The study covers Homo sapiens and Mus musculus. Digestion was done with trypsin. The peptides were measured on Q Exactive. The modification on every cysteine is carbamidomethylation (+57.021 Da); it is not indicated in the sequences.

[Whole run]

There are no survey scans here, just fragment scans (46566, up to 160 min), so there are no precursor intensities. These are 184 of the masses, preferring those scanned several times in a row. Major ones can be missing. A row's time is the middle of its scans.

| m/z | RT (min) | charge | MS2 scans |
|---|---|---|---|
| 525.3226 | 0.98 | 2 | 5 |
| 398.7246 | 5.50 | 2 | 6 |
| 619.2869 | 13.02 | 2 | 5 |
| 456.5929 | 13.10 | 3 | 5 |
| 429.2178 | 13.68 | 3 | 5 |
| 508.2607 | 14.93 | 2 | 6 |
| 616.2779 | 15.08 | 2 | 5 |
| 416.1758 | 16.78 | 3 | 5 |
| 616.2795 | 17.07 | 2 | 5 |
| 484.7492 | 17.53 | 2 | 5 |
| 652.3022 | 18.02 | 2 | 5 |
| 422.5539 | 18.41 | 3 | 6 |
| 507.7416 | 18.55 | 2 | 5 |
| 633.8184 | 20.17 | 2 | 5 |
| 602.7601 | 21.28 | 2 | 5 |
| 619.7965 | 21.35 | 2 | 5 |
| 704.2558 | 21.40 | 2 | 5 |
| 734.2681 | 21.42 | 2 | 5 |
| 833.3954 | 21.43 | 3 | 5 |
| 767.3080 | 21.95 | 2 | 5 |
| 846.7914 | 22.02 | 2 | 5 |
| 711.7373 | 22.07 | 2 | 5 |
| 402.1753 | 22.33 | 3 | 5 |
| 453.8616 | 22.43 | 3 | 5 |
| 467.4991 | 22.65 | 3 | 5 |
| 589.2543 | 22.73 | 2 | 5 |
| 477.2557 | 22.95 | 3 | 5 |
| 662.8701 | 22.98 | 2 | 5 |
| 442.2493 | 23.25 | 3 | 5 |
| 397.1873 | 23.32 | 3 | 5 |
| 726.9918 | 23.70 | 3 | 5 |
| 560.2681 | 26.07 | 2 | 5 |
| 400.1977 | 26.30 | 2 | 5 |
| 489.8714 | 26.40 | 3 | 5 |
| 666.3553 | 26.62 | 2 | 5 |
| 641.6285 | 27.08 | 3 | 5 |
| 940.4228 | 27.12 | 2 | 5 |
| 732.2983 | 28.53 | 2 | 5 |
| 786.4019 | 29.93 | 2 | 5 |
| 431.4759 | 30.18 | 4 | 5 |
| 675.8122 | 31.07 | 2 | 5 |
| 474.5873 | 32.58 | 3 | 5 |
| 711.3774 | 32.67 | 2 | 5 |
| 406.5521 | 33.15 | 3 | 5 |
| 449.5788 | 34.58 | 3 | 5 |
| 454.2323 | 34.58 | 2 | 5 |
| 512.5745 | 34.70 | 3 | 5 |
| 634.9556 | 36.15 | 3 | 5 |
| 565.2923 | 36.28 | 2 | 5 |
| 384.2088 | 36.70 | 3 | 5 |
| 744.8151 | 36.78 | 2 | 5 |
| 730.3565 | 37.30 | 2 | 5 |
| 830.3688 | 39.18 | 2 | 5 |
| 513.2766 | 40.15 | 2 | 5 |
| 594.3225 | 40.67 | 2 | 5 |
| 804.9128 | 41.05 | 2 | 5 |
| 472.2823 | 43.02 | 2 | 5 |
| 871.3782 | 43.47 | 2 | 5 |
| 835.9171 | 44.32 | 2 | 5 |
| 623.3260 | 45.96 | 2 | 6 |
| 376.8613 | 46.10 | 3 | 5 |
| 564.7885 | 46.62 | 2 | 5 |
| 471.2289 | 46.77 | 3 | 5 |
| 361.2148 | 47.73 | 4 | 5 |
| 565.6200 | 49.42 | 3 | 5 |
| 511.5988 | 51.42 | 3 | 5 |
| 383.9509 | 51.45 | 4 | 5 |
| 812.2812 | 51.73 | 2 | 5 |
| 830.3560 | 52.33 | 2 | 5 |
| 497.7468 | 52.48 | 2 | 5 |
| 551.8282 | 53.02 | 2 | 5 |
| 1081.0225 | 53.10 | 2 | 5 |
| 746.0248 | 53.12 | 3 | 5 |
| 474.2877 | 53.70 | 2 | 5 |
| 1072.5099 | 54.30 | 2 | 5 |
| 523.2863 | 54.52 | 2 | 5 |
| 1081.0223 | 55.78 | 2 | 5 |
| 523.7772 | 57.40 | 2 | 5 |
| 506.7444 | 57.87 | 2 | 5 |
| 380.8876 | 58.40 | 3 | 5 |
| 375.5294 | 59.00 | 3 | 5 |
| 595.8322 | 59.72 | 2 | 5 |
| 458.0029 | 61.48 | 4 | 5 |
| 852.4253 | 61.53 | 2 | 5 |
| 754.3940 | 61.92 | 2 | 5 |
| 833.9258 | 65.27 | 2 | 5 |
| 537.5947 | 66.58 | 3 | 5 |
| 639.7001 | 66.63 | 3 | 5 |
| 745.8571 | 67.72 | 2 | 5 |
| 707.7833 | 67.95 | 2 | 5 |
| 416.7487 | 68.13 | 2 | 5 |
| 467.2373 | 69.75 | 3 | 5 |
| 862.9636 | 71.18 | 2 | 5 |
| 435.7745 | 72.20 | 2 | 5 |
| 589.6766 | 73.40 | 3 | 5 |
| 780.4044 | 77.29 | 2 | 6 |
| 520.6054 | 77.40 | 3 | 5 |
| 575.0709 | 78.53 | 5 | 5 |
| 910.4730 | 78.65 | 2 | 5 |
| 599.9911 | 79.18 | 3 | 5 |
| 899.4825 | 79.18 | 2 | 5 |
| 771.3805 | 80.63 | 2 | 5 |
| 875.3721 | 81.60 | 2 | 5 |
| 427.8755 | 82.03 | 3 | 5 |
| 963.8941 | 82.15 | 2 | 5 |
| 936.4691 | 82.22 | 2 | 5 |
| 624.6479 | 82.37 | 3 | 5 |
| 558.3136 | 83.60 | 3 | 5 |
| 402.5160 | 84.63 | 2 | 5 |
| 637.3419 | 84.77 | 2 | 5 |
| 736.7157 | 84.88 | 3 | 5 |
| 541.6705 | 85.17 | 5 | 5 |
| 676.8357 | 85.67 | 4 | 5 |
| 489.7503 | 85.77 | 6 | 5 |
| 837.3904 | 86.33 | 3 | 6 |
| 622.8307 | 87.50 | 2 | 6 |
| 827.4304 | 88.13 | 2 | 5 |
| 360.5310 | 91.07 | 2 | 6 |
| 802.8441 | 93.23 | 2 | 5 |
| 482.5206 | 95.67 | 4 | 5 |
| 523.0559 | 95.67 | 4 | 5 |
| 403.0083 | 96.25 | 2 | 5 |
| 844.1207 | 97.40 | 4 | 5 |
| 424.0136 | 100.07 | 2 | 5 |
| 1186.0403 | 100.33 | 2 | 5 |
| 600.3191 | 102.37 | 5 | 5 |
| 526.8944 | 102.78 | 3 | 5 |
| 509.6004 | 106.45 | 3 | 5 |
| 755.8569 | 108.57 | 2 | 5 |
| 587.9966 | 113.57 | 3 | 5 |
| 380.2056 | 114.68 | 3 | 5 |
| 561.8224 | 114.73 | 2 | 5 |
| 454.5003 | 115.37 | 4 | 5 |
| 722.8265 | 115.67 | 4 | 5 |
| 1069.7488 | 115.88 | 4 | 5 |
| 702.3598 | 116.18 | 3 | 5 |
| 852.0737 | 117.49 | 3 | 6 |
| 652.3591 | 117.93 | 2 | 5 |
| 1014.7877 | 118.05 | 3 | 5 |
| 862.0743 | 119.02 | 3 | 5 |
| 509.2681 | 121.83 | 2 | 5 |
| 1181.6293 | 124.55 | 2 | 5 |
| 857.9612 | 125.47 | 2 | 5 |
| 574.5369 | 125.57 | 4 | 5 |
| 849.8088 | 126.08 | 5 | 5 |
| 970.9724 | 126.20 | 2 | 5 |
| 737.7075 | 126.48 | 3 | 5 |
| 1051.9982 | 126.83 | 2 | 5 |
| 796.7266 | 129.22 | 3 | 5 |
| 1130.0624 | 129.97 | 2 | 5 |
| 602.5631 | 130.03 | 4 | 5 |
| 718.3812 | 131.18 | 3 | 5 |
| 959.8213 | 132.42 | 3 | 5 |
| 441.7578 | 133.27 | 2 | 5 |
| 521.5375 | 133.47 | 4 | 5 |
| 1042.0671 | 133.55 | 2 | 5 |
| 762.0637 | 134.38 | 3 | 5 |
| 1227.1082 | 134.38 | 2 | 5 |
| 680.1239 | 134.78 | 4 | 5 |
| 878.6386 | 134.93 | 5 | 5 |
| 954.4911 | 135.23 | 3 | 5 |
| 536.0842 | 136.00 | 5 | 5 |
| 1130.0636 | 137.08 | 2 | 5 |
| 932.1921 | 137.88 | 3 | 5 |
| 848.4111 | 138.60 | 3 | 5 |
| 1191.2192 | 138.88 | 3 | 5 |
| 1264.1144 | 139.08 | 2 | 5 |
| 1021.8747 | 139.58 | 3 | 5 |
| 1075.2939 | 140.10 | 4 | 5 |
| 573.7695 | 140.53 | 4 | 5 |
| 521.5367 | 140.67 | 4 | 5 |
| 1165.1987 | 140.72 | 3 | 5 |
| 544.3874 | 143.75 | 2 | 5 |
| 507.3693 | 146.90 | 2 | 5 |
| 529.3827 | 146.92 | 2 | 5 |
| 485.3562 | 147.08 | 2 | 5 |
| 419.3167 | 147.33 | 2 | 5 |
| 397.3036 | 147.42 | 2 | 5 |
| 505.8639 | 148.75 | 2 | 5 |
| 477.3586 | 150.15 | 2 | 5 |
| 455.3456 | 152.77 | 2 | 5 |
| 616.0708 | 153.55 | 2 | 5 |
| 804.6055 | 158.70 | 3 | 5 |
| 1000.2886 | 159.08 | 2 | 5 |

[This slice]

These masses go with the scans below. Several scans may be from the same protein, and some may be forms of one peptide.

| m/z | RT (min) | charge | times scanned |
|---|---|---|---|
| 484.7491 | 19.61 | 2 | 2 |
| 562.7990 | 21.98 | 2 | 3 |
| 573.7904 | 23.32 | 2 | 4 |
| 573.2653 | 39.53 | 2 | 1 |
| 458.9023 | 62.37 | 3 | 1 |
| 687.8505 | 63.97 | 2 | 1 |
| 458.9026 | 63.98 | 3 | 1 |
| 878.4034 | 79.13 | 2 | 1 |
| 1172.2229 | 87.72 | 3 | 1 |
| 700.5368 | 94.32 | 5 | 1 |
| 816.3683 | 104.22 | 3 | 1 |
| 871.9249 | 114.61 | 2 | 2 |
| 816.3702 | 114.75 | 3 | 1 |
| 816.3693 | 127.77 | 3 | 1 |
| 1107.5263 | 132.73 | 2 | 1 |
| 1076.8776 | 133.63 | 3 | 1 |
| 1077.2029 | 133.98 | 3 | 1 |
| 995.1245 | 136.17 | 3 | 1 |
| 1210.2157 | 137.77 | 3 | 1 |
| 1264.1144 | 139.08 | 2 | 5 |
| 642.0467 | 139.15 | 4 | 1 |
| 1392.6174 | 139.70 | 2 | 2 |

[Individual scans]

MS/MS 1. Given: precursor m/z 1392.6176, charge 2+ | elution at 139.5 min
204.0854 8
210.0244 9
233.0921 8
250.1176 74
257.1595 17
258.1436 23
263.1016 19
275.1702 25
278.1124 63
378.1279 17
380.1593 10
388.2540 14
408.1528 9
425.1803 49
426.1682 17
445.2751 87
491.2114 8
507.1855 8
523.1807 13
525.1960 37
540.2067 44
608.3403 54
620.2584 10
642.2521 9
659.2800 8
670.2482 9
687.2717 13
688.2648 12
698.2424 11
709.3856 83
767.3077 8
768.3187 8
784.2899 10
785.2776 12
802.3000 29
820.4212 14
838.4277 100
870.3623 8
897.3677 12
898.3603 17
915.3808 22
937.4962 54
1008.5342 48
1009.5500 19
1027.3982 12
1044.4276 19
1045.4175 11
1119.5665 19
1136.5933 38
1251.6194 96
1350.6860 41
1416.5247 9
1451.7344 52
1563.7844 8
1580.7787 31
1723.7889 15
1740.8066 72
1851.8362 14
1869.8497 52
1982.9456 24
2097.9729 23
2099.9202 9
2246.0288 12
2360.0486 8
Proposed peptides:
#1 NYFDFDLECETVDQAVETYGLQK: 0.99
From: Clustered mitochondria protein homolog (CLUH, O75153, Homo sapiens)
Fragment assignments: a2 (250.1176), y2-H2O (257.1595), y2-NH3 (258.1436), FD internal (263.1016), y2 (275.1702), b2 (278.1124), DFD internal (378.1279), y3 (388.2540), b3-NH3 (408.1528), b3 (425.1803), y4 (445.2751), DFDL internal (491.2114), b4-NH3 (523.1807), FDFD internal (525.1960), b4 (540.2067), y5 (608.3403), a5 (659.2800), b5-NH3 (670.2482), b5 (687.2717), y6 (709.3856), b6-H2O (784.2899), b6-NH3 (785.2776), b6 (802.3000), y7-H2O (820.4212), y7 (838.4277), b7-H2O (897.3677), b7-NH3 (898.3603), b7 (915.3808), y8 (937.4962), y9 (1008.5342), b8-NH3 (1027.3982), b8 (1044.4276), y10-NH3 (1119.5665), y10 (1136.5933), y11 (1251.6194), y12 (1350.6860), b11-H2O (1416.5247), y13 (1451.7344), y14 (1580.7787), y15-NH3 (1723.7889), y15 (1740.8066), y16-H2O (1851.8362), y16 (1869.8497), y17 (1982.9456), y18 (2097.9729), y20 (2360.0486)

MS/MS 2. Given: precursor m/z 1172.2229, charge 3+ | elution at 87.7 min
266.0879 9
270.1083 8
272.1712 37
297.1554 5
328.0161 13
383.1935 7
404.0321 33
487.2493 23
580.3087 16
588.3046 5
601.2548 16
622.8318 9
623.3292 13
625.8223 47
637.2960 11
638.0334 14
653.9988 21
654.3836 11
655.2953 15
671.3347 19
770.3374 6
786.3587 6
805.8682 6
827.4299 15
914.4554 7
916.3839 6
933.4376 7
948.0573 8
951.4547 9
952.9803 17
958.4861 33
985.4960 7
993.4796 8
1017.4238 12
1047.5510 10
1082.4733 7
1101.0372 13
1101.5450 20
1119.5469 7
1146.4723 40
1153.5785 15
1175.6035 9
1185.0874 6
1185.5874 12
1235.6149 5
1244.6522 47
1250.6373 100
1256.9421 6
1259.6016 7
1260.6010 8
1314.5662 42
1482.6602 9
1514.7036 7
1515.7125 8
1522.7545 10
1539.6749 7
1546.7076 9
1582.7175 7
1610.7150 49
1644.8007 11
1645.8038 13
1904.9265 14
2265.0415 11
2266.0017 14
Proposed peptides:
#1 DRAEEPM[Oxidation]ATEPAPAGAPGDLGSQPPAAKDPSPSVQG: 0.90
From: Clustered mitochondria protein homolog (CLUH, O75153, Homo sapiens)
Fragment assignments: PGD internal (270.1083), APAG internal (297.1554), PGDL internal (383.1935), y5 (487.2493), PPAAKD internal (580.3087), b5 (601.2548), y13^2+ (625.8223), y7 (671.3347), b15^2+ (770.3374), y8 (786.3587), b16^2+ (805.8682), y9 (914.4554), b8 (916.3839), y20^2+ (952.9803), y10 (985.4960), b9 (1017.4238), b10-CH4SO (1082.4733), y24^2+ (1101.0372), y24^2+ isotope (1101.5450), b10 (1146.4723), y12 (1153.5785), y26^2+ (1185.0874), y26^2+ isotope (1185.5874), y13 (1250.6373), b12 (1314.5662), b14 (1482.6602), b31^2+ (1514.7036), y16 (1522.7545), b15 (1539.6749), b16-CH4SO (1546.7076), a16 (1582.7175), b16 (1610.7150), y20 (1904.9265), b23 (2265.0415)

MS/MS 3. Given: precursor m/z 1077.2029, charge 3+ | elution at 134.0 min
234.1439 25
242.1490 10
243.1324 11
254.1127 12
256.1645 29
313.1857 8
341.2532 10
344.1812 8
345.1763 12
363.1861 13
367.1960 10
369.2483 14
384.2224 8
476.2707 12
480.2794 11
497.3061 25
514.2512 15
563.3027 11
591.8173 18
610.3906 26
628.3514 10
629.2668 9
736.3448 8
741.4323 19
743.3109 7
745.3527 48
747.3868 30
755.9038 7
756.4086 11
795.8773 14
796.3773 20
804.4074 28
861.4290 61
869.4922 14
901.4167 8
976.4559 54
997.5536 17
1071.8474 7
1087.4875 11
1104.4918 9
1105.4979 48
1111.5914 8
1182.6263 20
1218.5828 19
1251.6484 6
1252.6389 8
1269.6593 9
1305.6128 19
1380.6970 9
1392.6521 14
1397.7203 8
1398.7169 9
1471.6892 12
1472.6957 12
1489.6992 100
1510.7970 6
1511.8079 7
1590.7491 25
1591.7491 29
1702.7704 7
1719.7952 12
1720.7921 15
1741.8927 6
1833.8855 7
Proposed peptides:
#1 LAALQLMQQNASQLETPSSLEN[Deamidated]GGPSSLESK: 0.99
From: Clustered mitochondria protein homolog (CLUH, O75153, Homo sapiens)
Fragment assignments: y2 (234.1439), LQ internal (242.1490), LE internal (243.1324), b3 (256.1645), ALQ internal (313.1857), a4 (341.2532), LET internal (344.1812), y3-H2O (345.1763), y3 (363.1861), b4 (369.2483), AALQ internal (384.2224), y4 (476.2707), b5-NH3 (480.2794), b5 (497.3061), PSSLE internal (514.2512), y5 (563.3027), b6 (610.3906), y15-H2O^2+ (736.3448), b7 (741.4323), y15^2+ (745.3527), y7 (747.3868), y16^2+ (795.8773), y16^2+ isotope (796.3773), y8 (804.4074), y9 (861.4290), b8 (869.4922), y10 (976.4559), b9 (997.5536), y11-H2O (1087.4875), y11 (1105.4979), b10 (1111.5914), b11 (1182.6263), y12 (1218.5828), b12-H2O (1251.6484), b12-NH3 (1252.6389), b12 (1269.6593), y13 (1305.6128), b13-NH3 (1380.6970), y14 (1392.6521), b13 (1397.7203), b13 isotope (1398.7169), y15-H2O (1471.6892), y15-H2O isotope (1472.6957), y15 (1489.6992), b14 (1510.7970), b14 isotope (1511.8079), y16 (1590.7491), y16 isotope (1591.7491), y17-NH3 (1702.7704), y17 (1719.7952), y17 isotope (1720.7921)

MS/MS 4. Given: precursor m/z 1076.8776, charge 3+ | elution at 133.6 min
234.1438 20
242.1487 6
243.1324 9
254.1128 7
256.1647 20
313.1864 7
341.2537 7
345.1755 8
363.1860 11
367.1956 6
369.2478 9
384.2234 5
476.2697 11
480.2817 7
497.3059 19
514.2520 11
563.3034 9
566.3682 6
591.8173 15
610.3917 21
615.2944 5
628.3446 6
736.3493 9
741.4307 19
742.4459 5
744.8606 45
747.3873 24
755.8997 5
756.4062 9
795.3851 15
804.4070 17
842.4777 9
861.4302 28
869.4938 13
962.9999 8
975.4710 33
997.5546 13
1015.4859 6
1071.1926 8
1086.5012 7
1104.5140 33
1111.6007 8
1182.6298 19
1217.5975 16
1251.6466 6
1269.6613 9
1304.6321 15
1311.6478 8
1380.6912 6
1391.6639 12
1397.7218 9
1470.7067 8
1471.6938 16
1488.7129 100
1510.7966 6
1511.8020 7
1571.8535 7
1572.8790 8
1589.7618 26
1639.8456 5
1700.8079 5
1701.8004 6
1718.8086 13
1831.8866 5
Relative to scan 3, the neutral mass is about 0.98 Da lighter. The peaks in common include scan 3's b14, y2, y3, y4, y5, y7, y8 and y9. Shifted by that mass: that scan's y10 to 975.4710, y11 to 1104.5140, y12 to 1217.5975, y13 to 1304.6321, y14 to 1391.6639.
Proposed peptides:
#1 LAALQLMQQNASQLETPSSLENGGPSSLESK: 0.99
From: Clustered mitochondria protein homolog (CLUH, O75153, Homo sapiens)
Fragment assignments: y2 (234.1438), LQ internal (242.1487), LE internal (243.1324), b3 (256.1647), ALQ internal (313.1864), a4 (341.2537), y3-H2O (345.1755), y3 (363.1860), b4 (369.2478), AALQ internal (384.2234), y4 (476.2697), b5-NH3 (480.2817), b5 (497.3059), PSSLE internal (514.2520), y5 (563.3034), b6 (610.3917), y15-NH3^2+ (736.3493), b7 (741.4307), y15^2+ (744.8606), y7 (747.3873), y16^2+ (795.3851), y8 (804.4070), y9 (861.4302), b8 (869.4938), y10 (975.4710), b9 (997.5546), y20-NH3^2+ (1015.4859), precursor-NH3^3+ (1071.1926), y11-H2O (1086.5012), y11 (1104.5140), b10 (1111.6007), b11 (1182.6298), y12 (1217.5975), b12-H2O (1251.6466), b12 (1269.6613), y13 (1304.6321), b13-NH3 (1380.6912), y14 (1391.6639), b13 (1397.7218), y15-H2O (1470.7067), y15-NH3 (1471.6938), y15 (1488.7129), b14 (1510.7966), b14 isotope (1511.8020), y16 (1589.7618), b15 (1639.8456), y17-H2O (1700.8079), y17-H2O isotope (1701.8004), y17 (1718.8086), y18 (1831.8866)

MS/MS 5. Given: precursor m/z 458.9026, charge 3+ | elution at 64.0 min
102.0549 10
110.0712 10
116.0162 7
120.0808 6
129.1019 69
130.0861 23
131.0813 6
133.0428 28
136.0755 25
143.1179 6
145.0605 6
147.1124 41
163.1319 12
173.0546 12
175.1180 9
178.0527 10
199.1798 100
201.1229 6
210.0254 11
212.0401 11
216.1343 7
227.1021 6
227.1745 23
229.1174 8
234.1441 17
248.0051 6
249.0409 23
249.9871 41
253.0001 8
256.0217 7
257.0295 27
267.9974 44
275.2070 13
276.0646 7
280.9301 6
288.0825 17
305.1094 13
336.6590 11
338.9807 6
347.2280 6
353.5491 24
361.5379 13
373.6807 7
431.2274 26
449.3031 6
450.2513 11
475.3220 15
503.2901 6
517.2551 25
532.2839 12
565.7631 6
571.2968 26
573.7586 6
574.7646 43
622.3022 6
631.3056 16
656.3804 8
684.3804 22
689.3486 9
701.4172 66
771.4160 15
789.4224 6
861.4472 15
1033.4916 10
Proposed peptides:
#1 LLN[Deamidated]GDCPESLKK: 0.99
From: Clustered mitochondria protein homolog (CLUH, O75153, Homo sapiens)
Fragment assignments: Imm-E (102.0549), y1-H2O (129.1019), y1-NH3 (130.0861), Imm-C(cam) (133.0428), N[Deamidated]G-CO internal (145.0605), y1 (147.1124), N[Deamidated]G internal (173.0546), a2 (199.1798), SL internal (201.1229), PE internal (227.1021), b2 (227.1745), LN[Deamidated] internal (229.1174), y2 (275.2070), DC internal (276.0646), N[Deamidated]GD internal (288.0825), y7^2+ (431.2274), y4 (475.3220), y9^2+ (517.2551), y10-H2O^2+ (565.7631), y10^2+ (574.7646), y11-H2O^2+ (622.3022), y11^2+ (631.3056), y6 (701.4172), y7 (861.4472), y9 (1033.4916)

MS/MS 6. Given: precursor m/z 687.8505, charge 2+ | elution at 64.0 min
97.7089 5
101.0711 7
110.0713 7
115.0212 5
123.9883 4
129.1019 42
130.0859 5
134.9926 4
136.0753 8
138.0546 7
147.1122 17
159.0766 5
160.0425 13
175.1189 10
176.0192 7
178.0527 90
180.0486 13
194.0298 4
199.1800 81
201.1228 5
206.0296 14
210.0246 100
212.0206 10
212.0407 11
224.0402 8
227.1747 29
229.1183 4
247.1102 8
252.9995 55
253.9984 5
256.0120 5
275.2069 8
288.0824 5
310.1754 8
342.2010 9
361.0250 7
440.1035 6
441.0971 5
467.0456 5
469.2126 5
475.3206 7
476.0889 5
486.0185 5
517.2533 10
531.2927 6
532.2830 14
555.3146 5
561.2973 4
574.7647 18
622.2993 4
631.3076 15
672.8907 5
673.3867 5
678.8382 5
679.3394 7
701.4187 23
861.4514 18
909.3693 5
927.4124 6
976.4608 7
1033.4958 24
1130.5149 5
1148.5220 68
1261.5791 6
Same neutral mass as scan 5, in a different charge state and at about the same time. Recurring here: that scan's y2, y4, y6, y7, y9, y9^2+, y10^2+ and y11^2+.
Proposed peptides:
#1 LLN[Deamidated]GDCPESLKK: 0.99
From: Clustered mitochondria protein homolog (CLUH, O75153, Homo sapiens)
Fragment assignments: y1-H2O (129.1019), y1-NH3 (130.0859), y1 (147.1122), a2 (199.1800), b2 (227.1747), y2 (275.2069), N[Deamidated]GD internal (288.0824), b3 (342.2010), y4 (475.3206), y9^2+ (517.2533), PESLK internal (555.3146), y10^2+ (574.7647), y11-H2O^2+ (622.2993), y11^2+ (631.3076), precursor-H2O^2+ (678.8382), precursor-NH3^2+ (679.3394), y6 (701.4187), y7 (861.4514), y9 (1033.4958), y10-H2O (1130.5149), y10 (1148.5220)

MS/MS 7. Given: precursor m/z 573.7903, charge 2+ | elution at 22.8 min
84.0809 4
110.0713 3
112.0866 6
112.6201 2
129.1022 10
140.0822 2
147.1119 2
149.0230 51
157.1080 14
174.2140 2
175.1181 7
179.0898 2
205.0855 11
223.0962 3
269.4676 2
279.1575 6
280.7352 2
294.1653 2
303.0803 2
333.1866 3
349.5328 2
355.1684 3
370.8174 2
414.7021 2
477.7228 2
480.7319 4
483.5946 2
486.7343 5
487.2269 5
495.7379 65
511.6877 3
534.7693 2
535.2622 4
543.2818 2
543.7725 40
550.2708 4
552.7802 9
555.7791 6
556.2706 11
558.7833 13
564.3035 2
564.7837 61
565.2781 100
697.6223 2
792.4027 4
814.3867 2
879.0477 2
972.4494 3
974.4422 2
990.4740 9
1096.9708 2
Proposed peptides:
#1 RHQLQEASR plus a sodium ion in place of a proton (+21.982 Da), site not determined: 0.80
#2 anything else: 0.20
From: Clustered mitochondria protein homolog (CLUH, O75153, Homo sapiens), if the peptide is right
Fragment assignments: Imm-H (110.0713), Imm-R-NH3 (112.0866), y1-H2O (157.1080), y1 (175.1181), b2 (294.1653), y3 (333.1866), b8-H2O^2+ (477.7228), b8^2+ (486.7343), y8-NH3^2+ (487.2269), y8^2+ (495.7379), precursor-H2O^2+ (564.7837), precursor-NH3^2+ (565.2781), b6 (814.3867), b8 (972.4494), y8 (990.4740)

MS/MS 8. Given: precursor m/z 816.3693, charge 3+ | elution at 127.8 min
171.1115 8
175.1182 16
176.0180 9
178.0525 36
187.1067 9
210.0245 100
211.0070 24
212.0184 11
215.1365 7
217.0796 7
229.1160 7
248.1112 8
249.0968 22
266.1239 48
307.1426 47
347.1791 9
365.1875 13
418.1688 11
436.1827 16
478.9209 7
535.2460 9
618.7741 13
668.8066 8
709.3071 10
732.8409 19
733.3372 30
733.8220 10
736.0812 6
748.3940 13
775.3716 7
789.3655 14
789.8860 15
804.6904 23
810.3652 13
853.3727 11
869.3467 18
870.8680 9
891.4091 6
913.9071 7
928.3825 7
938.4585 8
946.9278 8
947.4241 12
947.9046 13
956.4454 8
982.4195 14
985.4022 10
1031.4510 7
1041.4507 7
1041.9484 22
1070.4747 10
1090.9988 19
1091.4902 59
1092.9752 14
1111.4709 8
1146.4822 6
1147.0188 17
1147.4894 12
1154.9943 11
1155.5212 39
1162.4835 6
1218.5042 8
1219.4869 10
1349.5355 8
Proposed peptides:
#1 HQVLNDRDEEVELCSSVECK selected as M+1: 0.25
#2 HQVLN[Deamidated]DRDEEVELCSSVECK: 0.20
#3 anything else: 0.55
From: Clustered mitochondria protein homolog (CLUH, O75153, Homo sapiens), if the peptide is right
Fragment assignments, taking the likeliest candidate: b2-H2O (248.1112), b2-NH3 (249.0968), b2 (266.1239), y2 (307.1426), b3-H2O (347.1791), b3 (365.1875), y3-H2O (418.1688), y3 (436.1827), y4 (535.2460), b10^2+ (618.7741), y6 (709.3071), b12^2+ (732.8409), b12^2+ isotope (733.3372), b13^2+ (789.3655), precursor-NH3^3+ (810.3652), y7 (869.3467), b16-H2O^2+ (947.4241), b16-NH3^2+ (947.9046), b16^2+ (956.4454), y8 (982.4195), y17^2+ (1041.4507), y17^2+ isotope (1041.9484), b18^2+ (1070.4747), y18^2+ (1090.9988), y9 (1111.4709), y19-NH3^2+ (1146.4822), y19^2+ (1154.9943)

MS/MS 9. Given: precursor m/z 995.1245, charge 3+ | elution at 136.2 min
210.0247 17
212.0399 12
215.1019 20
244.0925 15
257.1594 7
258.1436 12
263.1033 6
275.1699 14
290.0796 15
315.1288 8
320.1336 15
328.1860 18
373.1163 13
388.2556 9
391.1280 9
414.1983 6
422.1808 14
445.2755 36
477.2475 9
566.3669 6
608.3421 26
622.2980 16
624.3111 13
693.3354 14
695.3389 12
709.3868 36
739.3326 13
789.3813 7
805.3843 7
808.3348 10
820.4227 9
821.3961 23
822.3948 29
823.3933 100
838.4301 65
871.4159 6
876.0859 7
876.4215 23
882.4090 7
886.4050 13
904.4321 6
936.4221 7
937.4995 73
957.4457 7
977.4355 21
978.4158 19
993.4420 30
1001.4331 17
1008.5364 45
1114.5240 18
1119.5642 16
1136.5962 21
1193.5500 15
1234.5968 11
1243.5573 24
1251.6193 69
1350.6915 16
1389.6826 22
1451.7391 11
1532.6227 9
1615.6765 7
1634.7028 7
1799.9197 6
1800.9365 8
Against scan 1, the neutral mass is about 199.13 Da heavier. Recurring here: scan 1's y6, y7, y8, y9, y10, y11, y12 and y13. Moved by the same mass: that scan's b2 to 477.2475 (b4 here), b3 to 624.3111 (b5 here), b4 to 739.3326 (b6 here), b5 to 886.4050 (b7 here), b6 to 1001.4331 (b8 here).
Proposed peptides:
#1 AKNYFDFDLECETVDQAVETYGLQK: 0.99
From: Clustered mitochondria protein homolog (CLUH, O75153, Homo sapiens)
Fragment assignments: VD internal (215.1019), DQ internal (244.0925), y2-H2O (257.1594), y2-NH3 (258.1436), FD internal (263.1033), y2 (275.1699), EC internal (290.0796), DQA internal (315.1288), CET-H2O internal (373.1163), y3 (388.2556), CET internal (391.1280), VDQA internal (414.1983), y4 (445.2755), b4 (477.2475), y5 (608.3421), b5 (624.3111), y6 (709.3868), b6 (739.3326), b13-H2O^2+ (808.3348), y7-H2O (820.4227), y7-NH3 (821.3961), y7 (838.4301), b7 (886.4050), y8 (937.4995), b8 (1001.4331), y9 (1008.5364), b9 (1114.5240), y10-NH3 (1119.5642), y10 (1136.5962), y11-NH3 (1234.5968), b10 (1243.5573), y11 (1251.6193), y12 (1350.6915), y13 (1451.7391), b12 (1532.6227), b13-H2O (1615.6765)

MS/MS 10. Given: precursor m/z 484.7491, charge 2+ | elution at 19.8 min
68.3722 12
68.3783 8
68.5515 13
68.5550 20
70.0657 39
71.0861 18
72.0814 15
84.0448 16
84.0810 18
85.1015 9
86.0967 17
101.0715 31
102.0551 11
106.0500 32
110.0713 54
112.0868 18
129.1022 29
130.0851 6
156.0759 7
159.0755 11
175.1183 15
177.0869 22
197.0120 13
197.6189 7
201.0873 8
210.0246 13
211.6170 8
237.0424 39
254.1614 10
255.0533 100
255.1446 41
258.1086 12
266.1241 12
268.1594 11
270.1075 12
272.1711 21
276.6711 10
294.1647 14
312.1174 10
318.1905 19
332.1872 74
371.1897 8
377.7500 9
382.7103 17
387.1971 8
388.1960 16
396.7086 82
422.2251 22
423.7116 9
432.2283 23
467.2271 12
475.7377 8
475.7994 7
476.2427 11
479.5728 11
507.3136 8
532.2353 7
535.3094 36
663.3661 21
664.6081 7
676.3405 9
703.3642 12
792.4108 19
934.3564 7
Proposed peptides:
#1 RHQLQEAS: 0.98
From: Clustered mitochondria protein homolog (CLUH, O75153, Homo sapiens)
Fragment assignments: Imm-E-H2O (84.0448), Imm-L/I (86.0967), Imm-Q (101.0715), Imm-E (102.0551), y1 (106.0500), Imm-H (110.0713), Imm-R-NH3 (112.0868), y2-H2O (159.0755), y2 (177.0869), b4^2+ (268.1594), b2 (294.1647), b5^2+ (332.1872), LQE internal (371.1897), b6-NH3^2+ (388.1960), b6^2+ (396.7086), b3 (422.2251), b7-NH3^2+ (423.7116), b7^2+ (432.2283), a4 (507.3136), b4 (535.3094), b5 (663.3661), b6 (792.4108)

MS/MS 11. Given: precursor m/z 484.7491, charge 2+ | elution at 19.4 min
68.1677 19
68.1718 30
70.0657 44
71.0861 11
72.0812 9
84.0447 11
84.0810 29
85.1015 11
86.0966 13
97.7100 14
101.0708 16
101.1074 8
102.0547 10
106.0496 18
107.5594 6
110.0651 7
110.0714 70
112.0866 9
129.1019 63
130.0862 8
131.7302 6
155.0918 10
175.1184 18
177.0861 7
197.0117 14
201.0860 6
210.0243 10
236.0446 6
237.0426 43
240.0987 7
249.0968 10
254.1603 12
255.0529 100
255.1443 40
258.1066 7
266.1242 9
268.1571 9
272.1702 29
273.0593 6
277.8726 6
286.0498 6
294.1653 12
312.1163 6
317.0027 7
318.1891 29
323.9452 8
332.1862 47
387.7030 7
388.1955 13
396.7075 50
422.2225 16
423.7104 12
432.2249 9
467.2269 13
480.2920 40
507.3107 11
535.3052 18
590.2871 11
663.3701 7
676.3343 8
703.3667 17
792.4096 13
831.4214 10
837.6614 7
The same precursor as scan 10 and at about the same time. The peaks in common include that scan's b4^2+, b5, b5^2+, b6, b6^2+, b7^2+, y1 and y2.
Proposed peptides:
#1 RHQLQEAS: 0.95
From: Clustered mitochondria protein homolog (CLUH, O75153, Homo sapiens)
Fragment assignments: Imm-E-H2O (84.0447), Imm-L/I (86.0966), Imm-Q (101.0708), Imm-E (102.0547), y1 (106.0496), Imm-H (110.0714), Imm-R-NH3 (112.0866), y2 (177.0861), b4^2+ (268.1571), b2 (294.1653), b5^2+ (332.1862), b6-H2O^2+ (387.7030), b6-NH3^2+ (388.1955), b6^2+ (396.7075), b3 (422.2225), b7-NH3^2+ (423.7104), b7^2+ (432.2249), a4 (507.3107), b4 (535.3052), b5 (663.3701), b6 (792.4096)

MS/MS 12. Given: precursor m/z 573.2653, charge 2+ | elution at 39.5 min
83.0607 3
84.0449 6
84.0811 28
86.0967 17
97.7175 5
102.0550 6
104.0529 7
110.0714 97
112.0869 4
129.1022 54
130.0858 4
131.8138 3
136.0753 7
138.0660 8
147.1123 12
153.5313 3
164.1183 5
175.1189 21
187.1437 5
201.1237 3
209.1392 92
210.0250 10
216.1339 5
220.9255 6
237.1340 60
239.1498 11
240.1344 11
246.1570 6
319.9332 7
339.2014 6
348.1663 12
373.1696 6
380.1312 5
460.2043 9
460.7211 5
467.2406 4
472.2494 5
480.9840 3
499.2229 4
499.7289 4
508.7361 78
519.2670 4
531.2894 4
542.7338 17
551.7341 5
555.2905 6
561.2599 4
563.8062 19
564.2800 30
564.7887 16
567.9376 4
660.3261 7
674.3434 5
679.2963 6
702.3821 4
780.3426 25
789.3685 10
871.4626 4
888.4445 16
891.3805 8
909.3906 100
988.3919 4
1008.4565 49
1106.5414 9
Proposed peptides:
#1 HVETCACLR: 0.99
From: Clustered mitochondria protein homolog (CLUH, O75153, Homo sapiens)
Fragment assignments: Imm-E-H2O (84.0449), Imm-L/I (86.0967), Imm-E (102.0550), Imm-H (110.0714), Imm-R-NH3 (112.0869), y1 (175.1189), a2 (209.1392), b2 (237.1340), b3-H2O (348.1663), y4 (519.2670), y5 (679.2963), y6 (780.3426), y7-H2O (891.3805), y7 (909.3906), y8 (1008.4565)

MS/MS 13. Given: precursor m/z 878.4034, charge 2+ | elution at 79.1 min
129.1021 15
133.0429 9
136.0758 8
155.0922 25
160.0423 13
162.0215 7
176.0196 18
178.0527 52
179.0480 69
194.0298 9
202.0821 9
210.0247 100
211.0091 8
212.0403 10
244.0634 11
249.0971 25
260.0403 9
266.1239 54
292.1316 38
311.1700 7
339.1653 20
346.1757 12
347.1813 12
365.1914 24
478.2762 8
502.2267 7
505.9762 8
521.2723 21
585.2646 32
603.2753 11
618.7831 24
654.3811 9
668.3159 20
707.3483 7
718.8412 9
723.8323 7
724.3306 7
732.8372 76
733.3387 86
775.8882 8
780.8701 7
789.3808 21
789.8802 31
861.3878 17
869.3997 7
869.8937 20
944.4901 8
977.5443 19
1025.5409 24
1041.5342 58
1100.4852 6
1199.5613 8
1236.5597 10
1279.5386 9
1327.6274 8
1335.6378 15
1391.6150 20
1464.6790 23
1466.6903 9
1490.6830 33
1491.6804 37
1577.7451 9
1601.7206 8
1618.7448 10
Proposed peptides:
#1 HQVLNDRDEEVELC: 0.99
From: Clustered mitochondria protein homolog (CLUH, O75153, Homo sapiens)
Fragment assignments: Imm-C(cam) (133.0429), y1 (179.0480), b2-NH3 (249.0971), b2 (266.1239), y2 (292.1316), b3-H2O (347.1813), b3 (365.1914), b4 (478.2762), y4-H2O (502.2267), b10^2+ (618.7831), b11^2+ (668.3159), b6 (707.3483), b12-H2O^2+ (723.8323), b12-NH3^2+ (724.3306), b12^2+ (732.8372), b12^2+ isotope (733.3387), b13-NH3^2+ (780.8701), b13^2+ (789.3808), b13^2+ isotope (789.8802), precursor-H2O^2+ (869.3997), precursor-NH3^2+ (869.8937), b10 (1236.5597), b11 (1335.6378), y11 (1391.6150), b12 (1464.6790), y12 (1490.6830), y12 isotope (1491.6804), b13 (1577.7451), y13-NH3 (1601.7206), y13 (1618.7448)

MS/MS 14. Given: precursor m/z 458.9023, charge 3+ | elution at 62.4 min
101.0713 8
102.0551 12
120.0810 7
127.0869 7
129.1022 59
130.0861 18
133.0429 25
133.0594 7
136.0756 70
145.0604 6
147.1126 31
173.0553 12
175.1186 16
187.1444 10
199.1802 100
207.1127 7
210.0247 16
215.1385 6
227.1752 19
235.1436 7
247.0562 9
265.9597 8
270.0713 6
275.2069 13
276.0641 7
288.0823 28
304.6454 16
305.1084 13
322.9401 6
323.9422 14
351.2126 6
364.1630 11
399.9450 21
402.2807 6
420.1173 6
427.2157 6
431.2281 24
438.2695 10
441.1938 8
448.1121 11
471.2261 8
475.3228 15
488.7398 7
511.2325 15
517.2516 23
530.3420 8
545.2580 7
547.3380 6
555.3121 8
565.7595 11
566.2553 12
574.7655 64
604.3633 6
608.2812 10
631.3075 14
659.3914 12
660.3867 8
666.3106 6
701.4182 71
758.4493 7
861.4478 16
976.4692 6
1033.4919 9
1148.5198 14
The same precursor as scan 5, but 2 min earlier. The peaks in common include that scan's y4, y6, y7, y7^2+, y9, y9^2+, y10^2+ and y11^2+.
Proposed peptides:
#1 LLN[Deamidated]GDCPESLKK: 0.99
From: Clustered mitochondria protein homolog (CLUH, O75153, Homo sapiens)
Fragment assignments: Imm-E (102.0551), y1-H2O (129.1022), y1-NH3 (130.0861), Imm-C(cam) (133.0429), N[Deamidated]G-CO internal (145.0604), y1 (147.1126), N[Deamidated]G internal (173.0553), a2 (199.1802), b2 (227.1752), y2 (275.2069), DC internal (276.0641), N[Deamidated]GD internal (288.0823), y6^2+ (351.2126), PESL internal (427.2157), y7^2+ (431.2281), N[Deamidated]GDC internal (448.1121), y4 (475.3228), y8^2+ (488.7398), y9^2+ (517.2516), PESLK internal (555.3121), y10-H2O^2+ (565.7595), y10-NH3^2+ (566.2553), y10^2+ (574.7655), y5 (604.3633), y11^2+ (631.3075), y6 (701.4182), y7 (861.4478), y8 (976.4692), y9 (1033.4919), y10 (1148.5198)

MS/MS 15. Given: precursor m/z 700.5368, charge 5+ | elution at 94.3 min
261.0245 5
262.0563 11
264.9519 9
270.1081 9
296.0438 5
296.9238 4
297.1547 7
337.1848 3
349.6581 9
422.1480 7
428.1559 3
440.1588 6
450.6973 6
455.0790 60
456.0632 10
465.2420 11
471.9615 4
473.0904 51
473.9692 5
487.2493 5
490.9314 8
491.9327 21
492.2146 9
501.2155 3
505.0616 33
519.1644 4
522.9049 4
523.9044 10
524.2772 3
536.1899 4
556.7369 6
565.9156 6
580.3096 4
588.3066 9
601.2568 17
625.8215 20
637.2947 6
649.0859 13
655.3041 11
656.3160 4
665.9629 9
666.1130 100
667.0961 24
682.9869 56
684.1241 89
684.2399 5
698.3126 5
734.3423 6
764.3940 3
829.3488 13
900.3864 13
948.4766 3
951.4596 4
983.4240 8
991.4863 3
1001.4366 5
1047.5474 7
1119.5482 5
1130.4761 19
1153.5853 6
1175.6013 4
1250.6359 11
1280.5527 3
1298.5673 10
Compared with scan 2, the neutral mass is about 16.00 Da lighter. Shared peaks include that scan's b5, y5, y12, y13 and y13^2+. Moved by the same mass: that scan's b8 to 900.3864, b9 to 1001.4366, b10 to 1130.4761, b12 to 1298.5673.
Proposed peptides:
#1 DRAEEPMATEPAPAGAPGDLGSQPPAAKDPSPSVQG: 0.90
From: Clustered mitochondria protein homolog (CLUH, O75153, Homo sapiens)
Fragment assignments: PGD internal (270.1081), APAG internal (297.1547), PAPA internal (337.1848), b6^2+ (349.6581), b8^2+ (450.6973), PAPAGA internal (465.2420), y5 (487.2493), b9-H2O^2+ (492.2146), b9^2+ (501.2155), b10-H2O^2+ (556.7369), PPAAKD internal (580.3096), b5 (601.2568), y13^2+ (625.8215), b6 (698.3126), b7 (829.3488), b8 (900.3864), b9-H2O (983.4240), b9 (1001.4366), b10 (1130.4761), y12 (1153.5853), y13 (1250.6359), b12-H2O (1280.5527), b12 (1298.5673)

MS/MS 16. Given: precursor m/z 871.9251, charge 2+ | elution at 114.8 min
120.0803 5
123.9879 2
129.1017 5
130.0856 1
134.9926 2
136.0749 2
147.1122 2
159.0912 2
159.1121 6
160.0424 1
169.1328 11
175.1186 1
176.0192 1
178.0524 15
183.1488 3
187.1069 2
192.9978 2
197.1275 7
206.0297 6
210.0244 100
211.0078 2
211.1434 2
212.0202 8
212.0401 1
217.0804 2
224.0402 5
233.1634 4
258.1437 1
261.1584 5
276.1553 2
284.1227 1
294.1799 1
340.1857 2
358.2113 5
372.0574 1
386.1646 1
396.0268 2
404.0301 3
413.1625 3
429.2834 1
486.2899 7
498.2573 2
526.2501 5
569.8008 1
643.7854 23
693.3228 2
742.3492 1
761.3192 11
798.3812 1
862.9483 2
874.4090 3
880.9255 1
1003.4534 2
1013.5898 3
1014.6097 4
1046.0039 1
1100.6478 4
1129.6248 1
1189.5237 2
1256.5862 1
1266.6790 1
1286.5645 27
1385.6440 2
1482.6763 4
Proposed peptides:
#1 FLPVPGEELPEECAR: 0.99
From: Clustered mitochondria protein homolog (CLUH, O75153, Homo sapiens)
Fragment assignments: Imm-F (120.0803), y1 (175.1186), a2 (233.1634), b2 (261.1584), PGE internal (284.1227), PVP internal (294.1799), ELP internal (340.1857), b3 (358.2113), PGEE internal (413.1625), PGEEL internal (526.2501), y11^2+ (643.7854), y12^2+ (693.3228), y6 (761.3192), y14^2+ (798.3812), y7 (874.4090), y8 (1003.4534), y10 (1189.5237), y11 (1286.5645), y12 (1385.6440), y13 (1482.6763)

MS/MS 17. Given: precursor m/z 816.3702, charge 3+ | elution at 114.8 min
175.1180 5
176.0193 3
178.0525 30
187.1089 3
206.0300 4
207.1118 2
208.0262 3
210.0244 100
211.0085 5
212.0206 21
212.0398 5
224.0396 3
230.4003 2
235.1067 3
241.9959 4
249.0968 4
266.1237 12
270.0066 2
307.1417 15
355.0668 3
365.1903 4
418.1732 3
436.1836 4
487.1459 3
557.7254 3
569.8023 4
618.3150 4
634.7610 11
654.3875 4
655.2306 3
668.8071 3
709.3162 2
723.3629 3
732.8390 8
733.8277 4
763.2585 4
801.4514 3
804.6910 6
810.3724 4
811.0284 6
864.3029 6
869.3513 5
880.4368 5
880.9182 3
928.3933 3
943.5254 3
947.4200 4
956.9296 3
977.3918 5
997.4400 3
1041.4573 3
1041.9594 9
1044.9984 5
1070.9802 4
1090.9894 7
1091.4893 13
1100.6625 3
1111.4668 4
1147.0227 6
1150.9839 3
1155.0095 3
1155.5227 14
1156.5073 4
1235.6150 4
Proposed peptides:
#1 HQVLNDRDEEVELCSSVECK selected as M+1: 0.50
#2 HQVLN[Deamidated]DRDEEVELCSSVECK: 0.40
From: Clustered mitochondria protein homolog (CLUH, O75153, Homo sapiens)
Fragment assignments, taking the likeliest candidate: b2-NH3 (249.0968), b2 (266.1237), y2 (307.1417), b3 (365.1903), y3-H2O (418.1732), y3 (436.1836), y6 (709.3162), b12^2+ (732.8390), y7 (869.3513), b16-H2O^2+ (947.4200), b17-NH3^2+ (997.4400), y17^2+ (1041.4573), y17^2+ isotope (1041.9594), y18^2+ (1090.9894), y18^2+ isotope (1091.4893), y9 (1111.4668), y19^2+ (1155.0095)

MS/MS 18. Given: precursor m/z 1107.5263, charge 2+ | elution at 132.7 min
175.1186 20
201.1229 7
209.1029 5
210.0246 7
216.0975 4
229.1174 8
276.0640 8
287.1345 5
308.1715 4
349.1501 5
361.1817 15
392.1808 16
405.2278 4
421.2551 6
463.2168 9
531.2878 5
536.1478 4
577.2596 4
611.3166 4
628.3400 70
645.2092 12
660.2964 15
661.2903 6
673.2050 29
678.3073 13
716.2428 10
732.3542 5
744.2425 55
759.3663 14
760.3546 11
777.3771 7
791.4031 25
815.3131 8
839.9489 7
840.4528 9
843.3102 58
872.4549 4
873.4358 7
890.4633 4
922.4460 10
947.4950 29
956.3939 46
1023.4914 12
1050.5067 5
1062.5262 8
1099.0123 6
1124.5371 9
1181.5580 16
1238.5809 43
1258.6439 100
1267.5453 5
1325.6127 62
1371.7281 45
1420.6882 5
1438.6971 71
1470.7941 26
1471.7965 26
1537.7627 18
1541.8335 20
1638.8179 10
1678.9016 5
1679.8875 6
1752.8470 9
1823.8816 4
Proposed peptides:
#1 DCMEHAVLPVDGATLAEVMR: 0.99
From: Clustered mitochondria protein homolog (CLUH, O75153, Homo sapiens)
Fragment assignments: y1 (175.1186), EV-CO internal (201.1229), HA internal (209.1029), EV internal (229.1174), b2 (276.0640), HAV internal (308.1715), y3 (405.2278), HAVL internal (421.2551), b4 (536.1478), a5 (645.2092), b5 (673.2050), a6 (716.2428), b6 (744.2425), a7 (815.3131), y16^2+ (839.9489), y16^2+ isotope (840.4528), b7 (843.3102), y9 (947.4950), b8 (956.3939), y10 (1062.5262), precursor-NH3^2+ (1099.0123), y12 (1258.6439), b11 (1267.5453), y13 (1371.7281), y14 (1470.7941), y14 isotope (1471.7965), y15 (1541.8335), y16 (1678.9016)

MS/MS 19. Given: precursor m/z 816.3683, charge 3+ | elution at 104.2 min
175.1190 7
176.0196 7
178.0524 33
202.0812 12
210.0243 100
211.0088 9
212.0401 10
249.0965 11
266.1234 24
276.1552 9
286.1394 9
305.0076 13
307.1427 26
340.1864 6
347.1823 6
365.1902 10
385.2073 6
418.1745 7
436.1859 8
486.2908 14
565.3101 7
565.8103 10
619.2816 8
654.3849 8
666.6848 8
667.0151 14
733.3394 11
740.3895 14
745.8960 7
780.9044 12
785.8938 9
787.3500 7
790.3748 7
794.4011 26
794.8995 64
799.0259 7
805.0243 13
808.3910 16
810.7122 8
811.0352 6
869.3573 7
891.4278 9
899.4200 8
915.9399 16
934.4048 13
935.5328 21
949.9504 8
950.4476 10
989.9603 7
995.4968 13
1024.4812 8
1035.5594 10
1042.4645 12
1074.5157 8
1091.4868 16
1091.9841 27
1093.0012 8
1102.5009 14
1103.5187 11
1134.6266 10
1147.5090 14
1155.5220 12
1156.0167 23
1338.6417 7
Proposed peptides:
#1 HQVLN[Deamidated]DRDEEVELCSSVECK: 0.80
#2 anything else: 0.20
From: Clustered mitochondria protein homolog (CLUH, O75153, Homo sapiens), if the peptide is right
Fragment assignments: b2-NH3 (249.0965), b2 (266.1234), y2 (307.1427), b3-H2O (347.1823), b3 (365.1902), y3-H2O (418.1745), y3 (436.1859), b10^2+ (619.2816), b12^2+ (733.3394), y7 (869.3573), y18^2+ (1091.4868), y18^2+ isotope (1091.9841), y19^2+ (1155.5220), y19^2+ isotope (1156.0167)

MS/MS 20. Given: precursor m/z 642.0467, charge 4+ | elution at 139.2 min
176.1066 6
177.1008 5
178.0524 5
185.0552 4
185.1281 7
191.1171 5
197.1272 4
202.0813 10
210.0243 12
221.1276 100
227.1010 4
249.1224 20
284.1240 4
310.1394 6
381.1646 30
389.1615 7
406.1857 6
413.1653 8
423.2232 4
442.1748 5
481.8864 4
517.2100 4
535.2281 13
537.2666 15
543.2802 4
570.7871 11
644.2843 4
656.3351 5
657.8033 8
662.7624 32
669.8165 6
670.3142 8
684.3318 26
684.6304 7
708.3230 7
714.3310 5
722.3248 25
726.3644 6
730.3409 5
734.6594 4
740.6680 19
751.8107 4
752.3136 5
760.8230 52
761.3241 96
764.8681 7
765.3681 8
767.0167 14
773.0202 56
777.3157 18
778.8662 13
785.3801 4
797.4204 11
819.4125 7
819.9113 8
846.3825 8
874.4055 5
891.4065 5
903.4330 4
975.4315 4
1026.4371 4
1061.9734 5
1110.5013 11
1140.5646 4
Proposed peptides:
#1 TFPPDLNFLPVPGEELPEECAR and a calcium ion in place of two protons (+37.947 Da), position not fixed by the fragments: 0.40
#2 anything else: 0.60
From: Clustered mitochondria protein homolog (CLUH, O75153, Homo sapiens), if the peptide is right
Fragment assignments: PV internal (197.1272), a2 (221.1276), PE internal (227.1010), b2 (249.1224), PPD internal (310.1394), y6^2+ (381.1646), y3-NH3 (389.1615), y3 (406.1857), PPDL internal (423.2232), y4 (535.2281), PPDLN internal (537.2666), y11^2+ (662.7624), PPDLNF internal (684.3318), y13-H2O^2+ (751.8107), y13-NH3^2+ (752.3136), y13^2+ (760.8230), y6 (761.3241), b7 (785.3801), y7 (874.4055), y18^2+ (1061.9734), y19^2+ (1110.5013)

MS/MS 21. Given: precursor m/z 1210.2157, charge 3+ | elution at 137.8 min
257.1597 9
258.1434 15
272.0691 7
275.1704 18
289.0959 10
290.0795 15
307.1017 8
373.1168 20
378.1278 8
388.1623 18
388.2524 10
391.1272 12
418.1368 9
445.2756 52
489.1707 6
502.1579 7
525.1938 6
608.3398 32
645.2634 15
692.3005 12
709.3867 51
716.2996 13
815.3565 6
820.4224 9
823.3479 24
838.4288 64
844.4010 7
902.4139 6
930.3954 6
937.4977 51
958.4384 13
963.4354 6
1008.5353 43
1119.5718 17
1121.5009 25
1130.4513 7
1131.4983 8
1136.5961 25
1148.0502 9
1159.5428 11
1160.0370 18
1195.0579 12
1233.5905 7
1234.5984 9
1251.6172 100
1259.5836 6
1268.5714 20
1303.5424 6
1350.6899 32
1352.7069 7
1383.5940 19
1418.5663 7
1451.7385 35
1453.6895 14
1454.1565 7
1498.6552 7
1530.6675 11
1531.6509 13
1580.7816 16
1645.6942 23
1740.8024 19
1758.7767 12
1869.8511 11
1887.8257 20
Proposed peptides:
#1 NICQEAKNYFDFDLECETVDQAVETYGLQK selected as M+1: 0.99
From: Clustered mitochondria protein homolog (CLUH, O75153, Homo sapiens)
Fragment assignments: y2-H2O (257.1597), y2-NH3 (258.1434), EC-H2O internal (272.0691), y2 (275.1704), CQ internal (289.0959), EC internal (290.0795), CET-H2O internal (373.1168), DFD internal (378.1278), b3 (388.1623), y3 (388.2524), CET internal (391.1272), CQE internal (418.1368), y4 (445.2756), FDFD internal (525.1938), y5 (608.3398), b5 (645.2634), b11^2+ (692.3005), y6 (709.3867), b6 (716.2996), y7-H2O (820.4224), b13^2+ (823.3479), y7 (838.4288), b7 (844.4010), y8 (937.4977), b8 (958.4384), y9 (1008.5353), y10-NH3 (1119.5718), b9 (1121.5009), y10 (1136.5961), y11-NH3 (1234.5984), y11 (1251.6172), b10 (1268.5714), y12 (1350.6899), b11 (1383.5940), y13 (1451.7385), b12 (1530.6675), y14 (1580.7816), b13 (1645.6942), y15 (1740.8024), b14 (1758.7767), y16 (1869.8511), b15 (1887.8257)

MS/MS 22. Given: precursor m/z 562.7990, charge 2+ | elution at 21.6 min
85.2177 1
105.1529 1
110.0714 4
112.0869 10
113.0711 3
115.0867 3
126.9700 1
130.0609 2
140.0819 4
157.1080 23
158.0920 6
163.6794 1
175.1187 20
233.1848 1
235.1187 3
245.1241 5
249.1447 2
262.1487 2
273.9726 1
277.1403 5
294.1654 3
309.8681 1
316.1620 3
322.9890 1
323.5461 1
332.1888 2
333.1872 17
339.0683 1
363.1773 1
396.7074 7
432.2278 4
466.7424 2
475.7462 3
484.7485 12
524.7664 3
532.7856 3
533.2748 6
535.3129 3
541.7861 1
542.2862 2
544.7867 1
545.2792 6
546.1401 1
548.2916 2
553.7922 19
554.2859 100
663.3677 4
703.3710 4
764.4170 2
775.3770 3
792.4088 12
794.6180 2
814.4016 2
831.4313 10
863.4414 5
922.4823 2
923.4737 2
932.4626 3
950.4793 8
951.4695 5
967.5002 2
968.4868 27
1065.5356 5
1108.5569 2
Compared with scan 10, the neutral mass is about 156.10 Da heavier. Shared peaks include scan 10's b2, b4, b5, b5^2+, b6, b6^2+ and b7^2+. Moved by the same mass: that scan's y1 to 262.1487 (y2 here), y2 to 333.1872 (y3 here).
Proposed peptides:
#1 RHQLQEASR: 0.99
From: Clustered mitochondria protein homolog (CLUH, O75153, Homo sapiens)
Fragment assignments: Imm-H (110.0714), Imm-R-NH3 (112.0869), y1-H2O (157.1080), y1-NH3 (158.0920), y1 (175.1187), y2-NH3 (245.1241), y2 (262.1487), b2-NH3 (277.1403), b2 (294.1654), y3-NH3 (316.1620), b5^2+ (332.1888), y3 (333.1872), b6^2+ (396.7074), b7^2+ (432.2278), b8-H2O^2+ (466.7424), b8^2+ (475.7462), y8^2+ (484.7485), b4 (535.3129), precursor-H2O^2+ (553.7922), precursor-NH3^2+ (554.2859), b5 (663.3677), y6 (703.3710), a6 (764.4170), b6-NH3 (775.3770), b6 (792.4088), y7-NH3 (814.4016), y7 (831.4313), b7 (863.4414), a8 (922.4823), b8-H2O (932.4626), b8 (950.4793), y8-NH3 (951.4695), y8 (968.4868)

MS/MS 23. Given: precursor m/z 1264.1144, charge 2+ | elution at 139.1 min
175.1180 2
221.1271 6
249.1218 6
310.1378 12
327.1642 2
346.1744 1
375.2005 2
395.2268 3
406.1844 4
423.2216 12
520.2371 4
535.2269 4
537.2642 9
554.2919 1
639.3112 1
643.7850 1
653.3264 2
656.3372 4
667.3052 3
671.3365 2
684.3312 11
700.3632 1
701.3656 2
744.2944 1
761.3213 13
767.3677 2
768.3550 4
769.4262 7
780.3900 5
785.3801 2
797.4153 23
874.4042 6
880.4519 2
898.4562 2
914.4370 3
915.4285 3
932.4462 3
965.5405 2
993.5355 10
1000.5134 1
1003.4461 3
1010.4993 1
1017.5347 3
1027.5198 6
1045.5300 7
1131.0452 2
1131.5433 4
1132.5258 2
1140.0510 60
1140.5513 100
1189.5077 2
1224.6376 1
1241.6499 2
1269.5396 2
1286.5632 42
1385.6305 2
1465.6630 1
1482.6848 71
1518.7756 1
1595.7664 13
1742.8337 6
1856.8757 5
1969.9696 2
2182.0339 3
Compared with scan 16, the neutral mass is about 784.38 Da heavier. Shared peaks include scan 16's y6, y7, y8, y10, y11, y11^2+, y12 and y13. Shifted by that mass: scan 16's b2 to 1045.5300 (b9 here).
Proposed peptides:
#1 TFPPDLNFLPVPGEELPEECAR: 0.99
From: Clustered mitochondria protein homolog (CLUH, O75153, Homo sapiens)
Fragment assignments: y1 (175.1180), a2 (221.1271), b2 (249.1218), PPD internal (310.1378), b3 (346.1744), LNF internal (375.2005), y3 (406.1844), PPDL internal (423.2216), y4 (535.2269), PPDLN internal (537.2642), y11^2+ (643.7850), b6-H2O (653.3264), b6 (671.3365), PPDLNF internal (684.3312), PDLNFL internal (700.3632), y6-NH3 (744.2944), y6 (761.3213), b7-H2O (767.3677), b7-NH3 (768.3550), b7 (785.3801), y7 (874.4042), b8-H2O (914.4370), b8-NH3 (915.4285), b8 (932.4462), y8 (1003.4461), a9 (1017.5347), b9-H2O (1027.5198), b9 (1045.5300), y20-H2O^2+ (1131.0452), y20-NH3^2+ (1131.5433), y20^2+ (1140.0510), y20^2+ isotope (1140.5513), y10 (1189.5077), b11 (1241.6499), y11-NH3 (1269.5396), y11 (1286.5632), y12 (1385.6305), y13-NH3 (1465.6630), y13 (1482.6848), y14 (1595.7664), y15 (1742.8337), y16 (1856.8757), y17 (1969.9696), y19 (2182.0339)

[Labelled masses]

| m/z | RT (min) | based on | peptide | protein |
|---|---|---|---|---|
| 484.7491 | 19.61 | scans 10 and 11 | RHQLQEAS | CLUH |
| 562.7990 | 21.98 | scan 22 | RHQLQEASR | CLUH |
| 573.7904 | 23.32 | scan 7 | RHQLQEASR with a sodium ion in place of a proton (+21.982 Da) (unlocalised) (uncertain) | CLUH, if the peptide is right |
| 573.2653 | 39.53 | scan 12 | HVETCACLR | CLUH |
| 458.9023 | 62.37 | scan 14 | LLN[Deamidated]GDCPESLKK | CLUH |
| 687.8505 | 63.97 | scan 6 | LLN[Deamidated]GDCPESLKK | CLUH |
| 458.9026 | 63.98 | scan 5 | LLN[Deamidated]GDCPESLKK | CLUH |
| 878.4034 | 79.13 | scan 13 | HQVLNDRDEEVELC | CLUH |
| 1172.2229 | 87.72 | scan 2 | DRAEEPM[Oxidation]ATEPAPAGAPGDLGSQPPAAKDPSPSVQG | CLUH |
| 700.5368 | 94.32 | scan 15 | DRAEEPMATEPAPAGAPGDLGSQPPAAKDPSPSVQG | CLUH |
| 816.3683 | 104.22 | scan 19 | HQVLN[Deamidated]DRDEEVELCSSVECK (uncertain) | CLUH, if the peptide is right |
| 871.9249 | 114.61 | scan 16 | FLPVPGEELPEECAR | CLUH |
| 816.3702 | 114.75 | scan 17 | HQVLNDRDEEVELCSSVECK selected as M+1 (modification uncertain) | CLUH |
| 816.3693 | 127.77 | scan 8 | HQVLNDRDEEVELCSSVECK selected as M+1 (only a guess) | CLUH, if the peptide is right |
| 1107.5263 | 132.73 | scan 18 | DCMEHAVLPVDGATLAEVMR | CLUH |
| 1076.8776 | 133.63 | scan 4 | LAALQLMQQNASQLETPSSLENGGPSSLESK | CLUH |
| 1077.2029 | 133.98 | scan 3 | LAALQLMQQNASQLETPSSLEN[Deamidated]GGPSSLESK | CLUH |
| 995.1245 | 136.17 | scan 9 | AKNYFDFDLECETVDQAVETYGLQK | CLUH |
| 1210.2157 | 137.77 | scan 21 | NICQEAKNYFDFDLECETVDQAVETYGLQK selected as M+1 | CLUH |
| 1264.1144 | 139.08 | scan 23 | TFPPDLNFLPVPGEELPEECAR | CLUH |
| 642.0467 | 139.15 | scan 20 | TFPPDLNFLPVPGEELPEECAR with a calcium ion in place of two protons (+37.947 Da); the site is not settled (only a guess) | CLUH, if the peptide is right |
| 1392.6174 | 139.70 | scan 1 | NYFDFDLECETVDQAVETYGLQK | CLUH |

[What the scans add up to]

- Scans 1, 2, 3, 4, 5, 6, 9, 10, 11, 12, 13, 14, 15, 16, 17, 18, 21, 22 and 23: 14 peptides of Clustered mitochondria protein homolog (CLUH, O75153, Homo sapiens). These scans cover residues 2-13, 533-552, 569-590, 623-653, 761-780, 897-926, 1016-1024, 1263-1271 and 1274-1309 of its 1309 residues. Scans 7, 8, 19 and 20 may belong here too.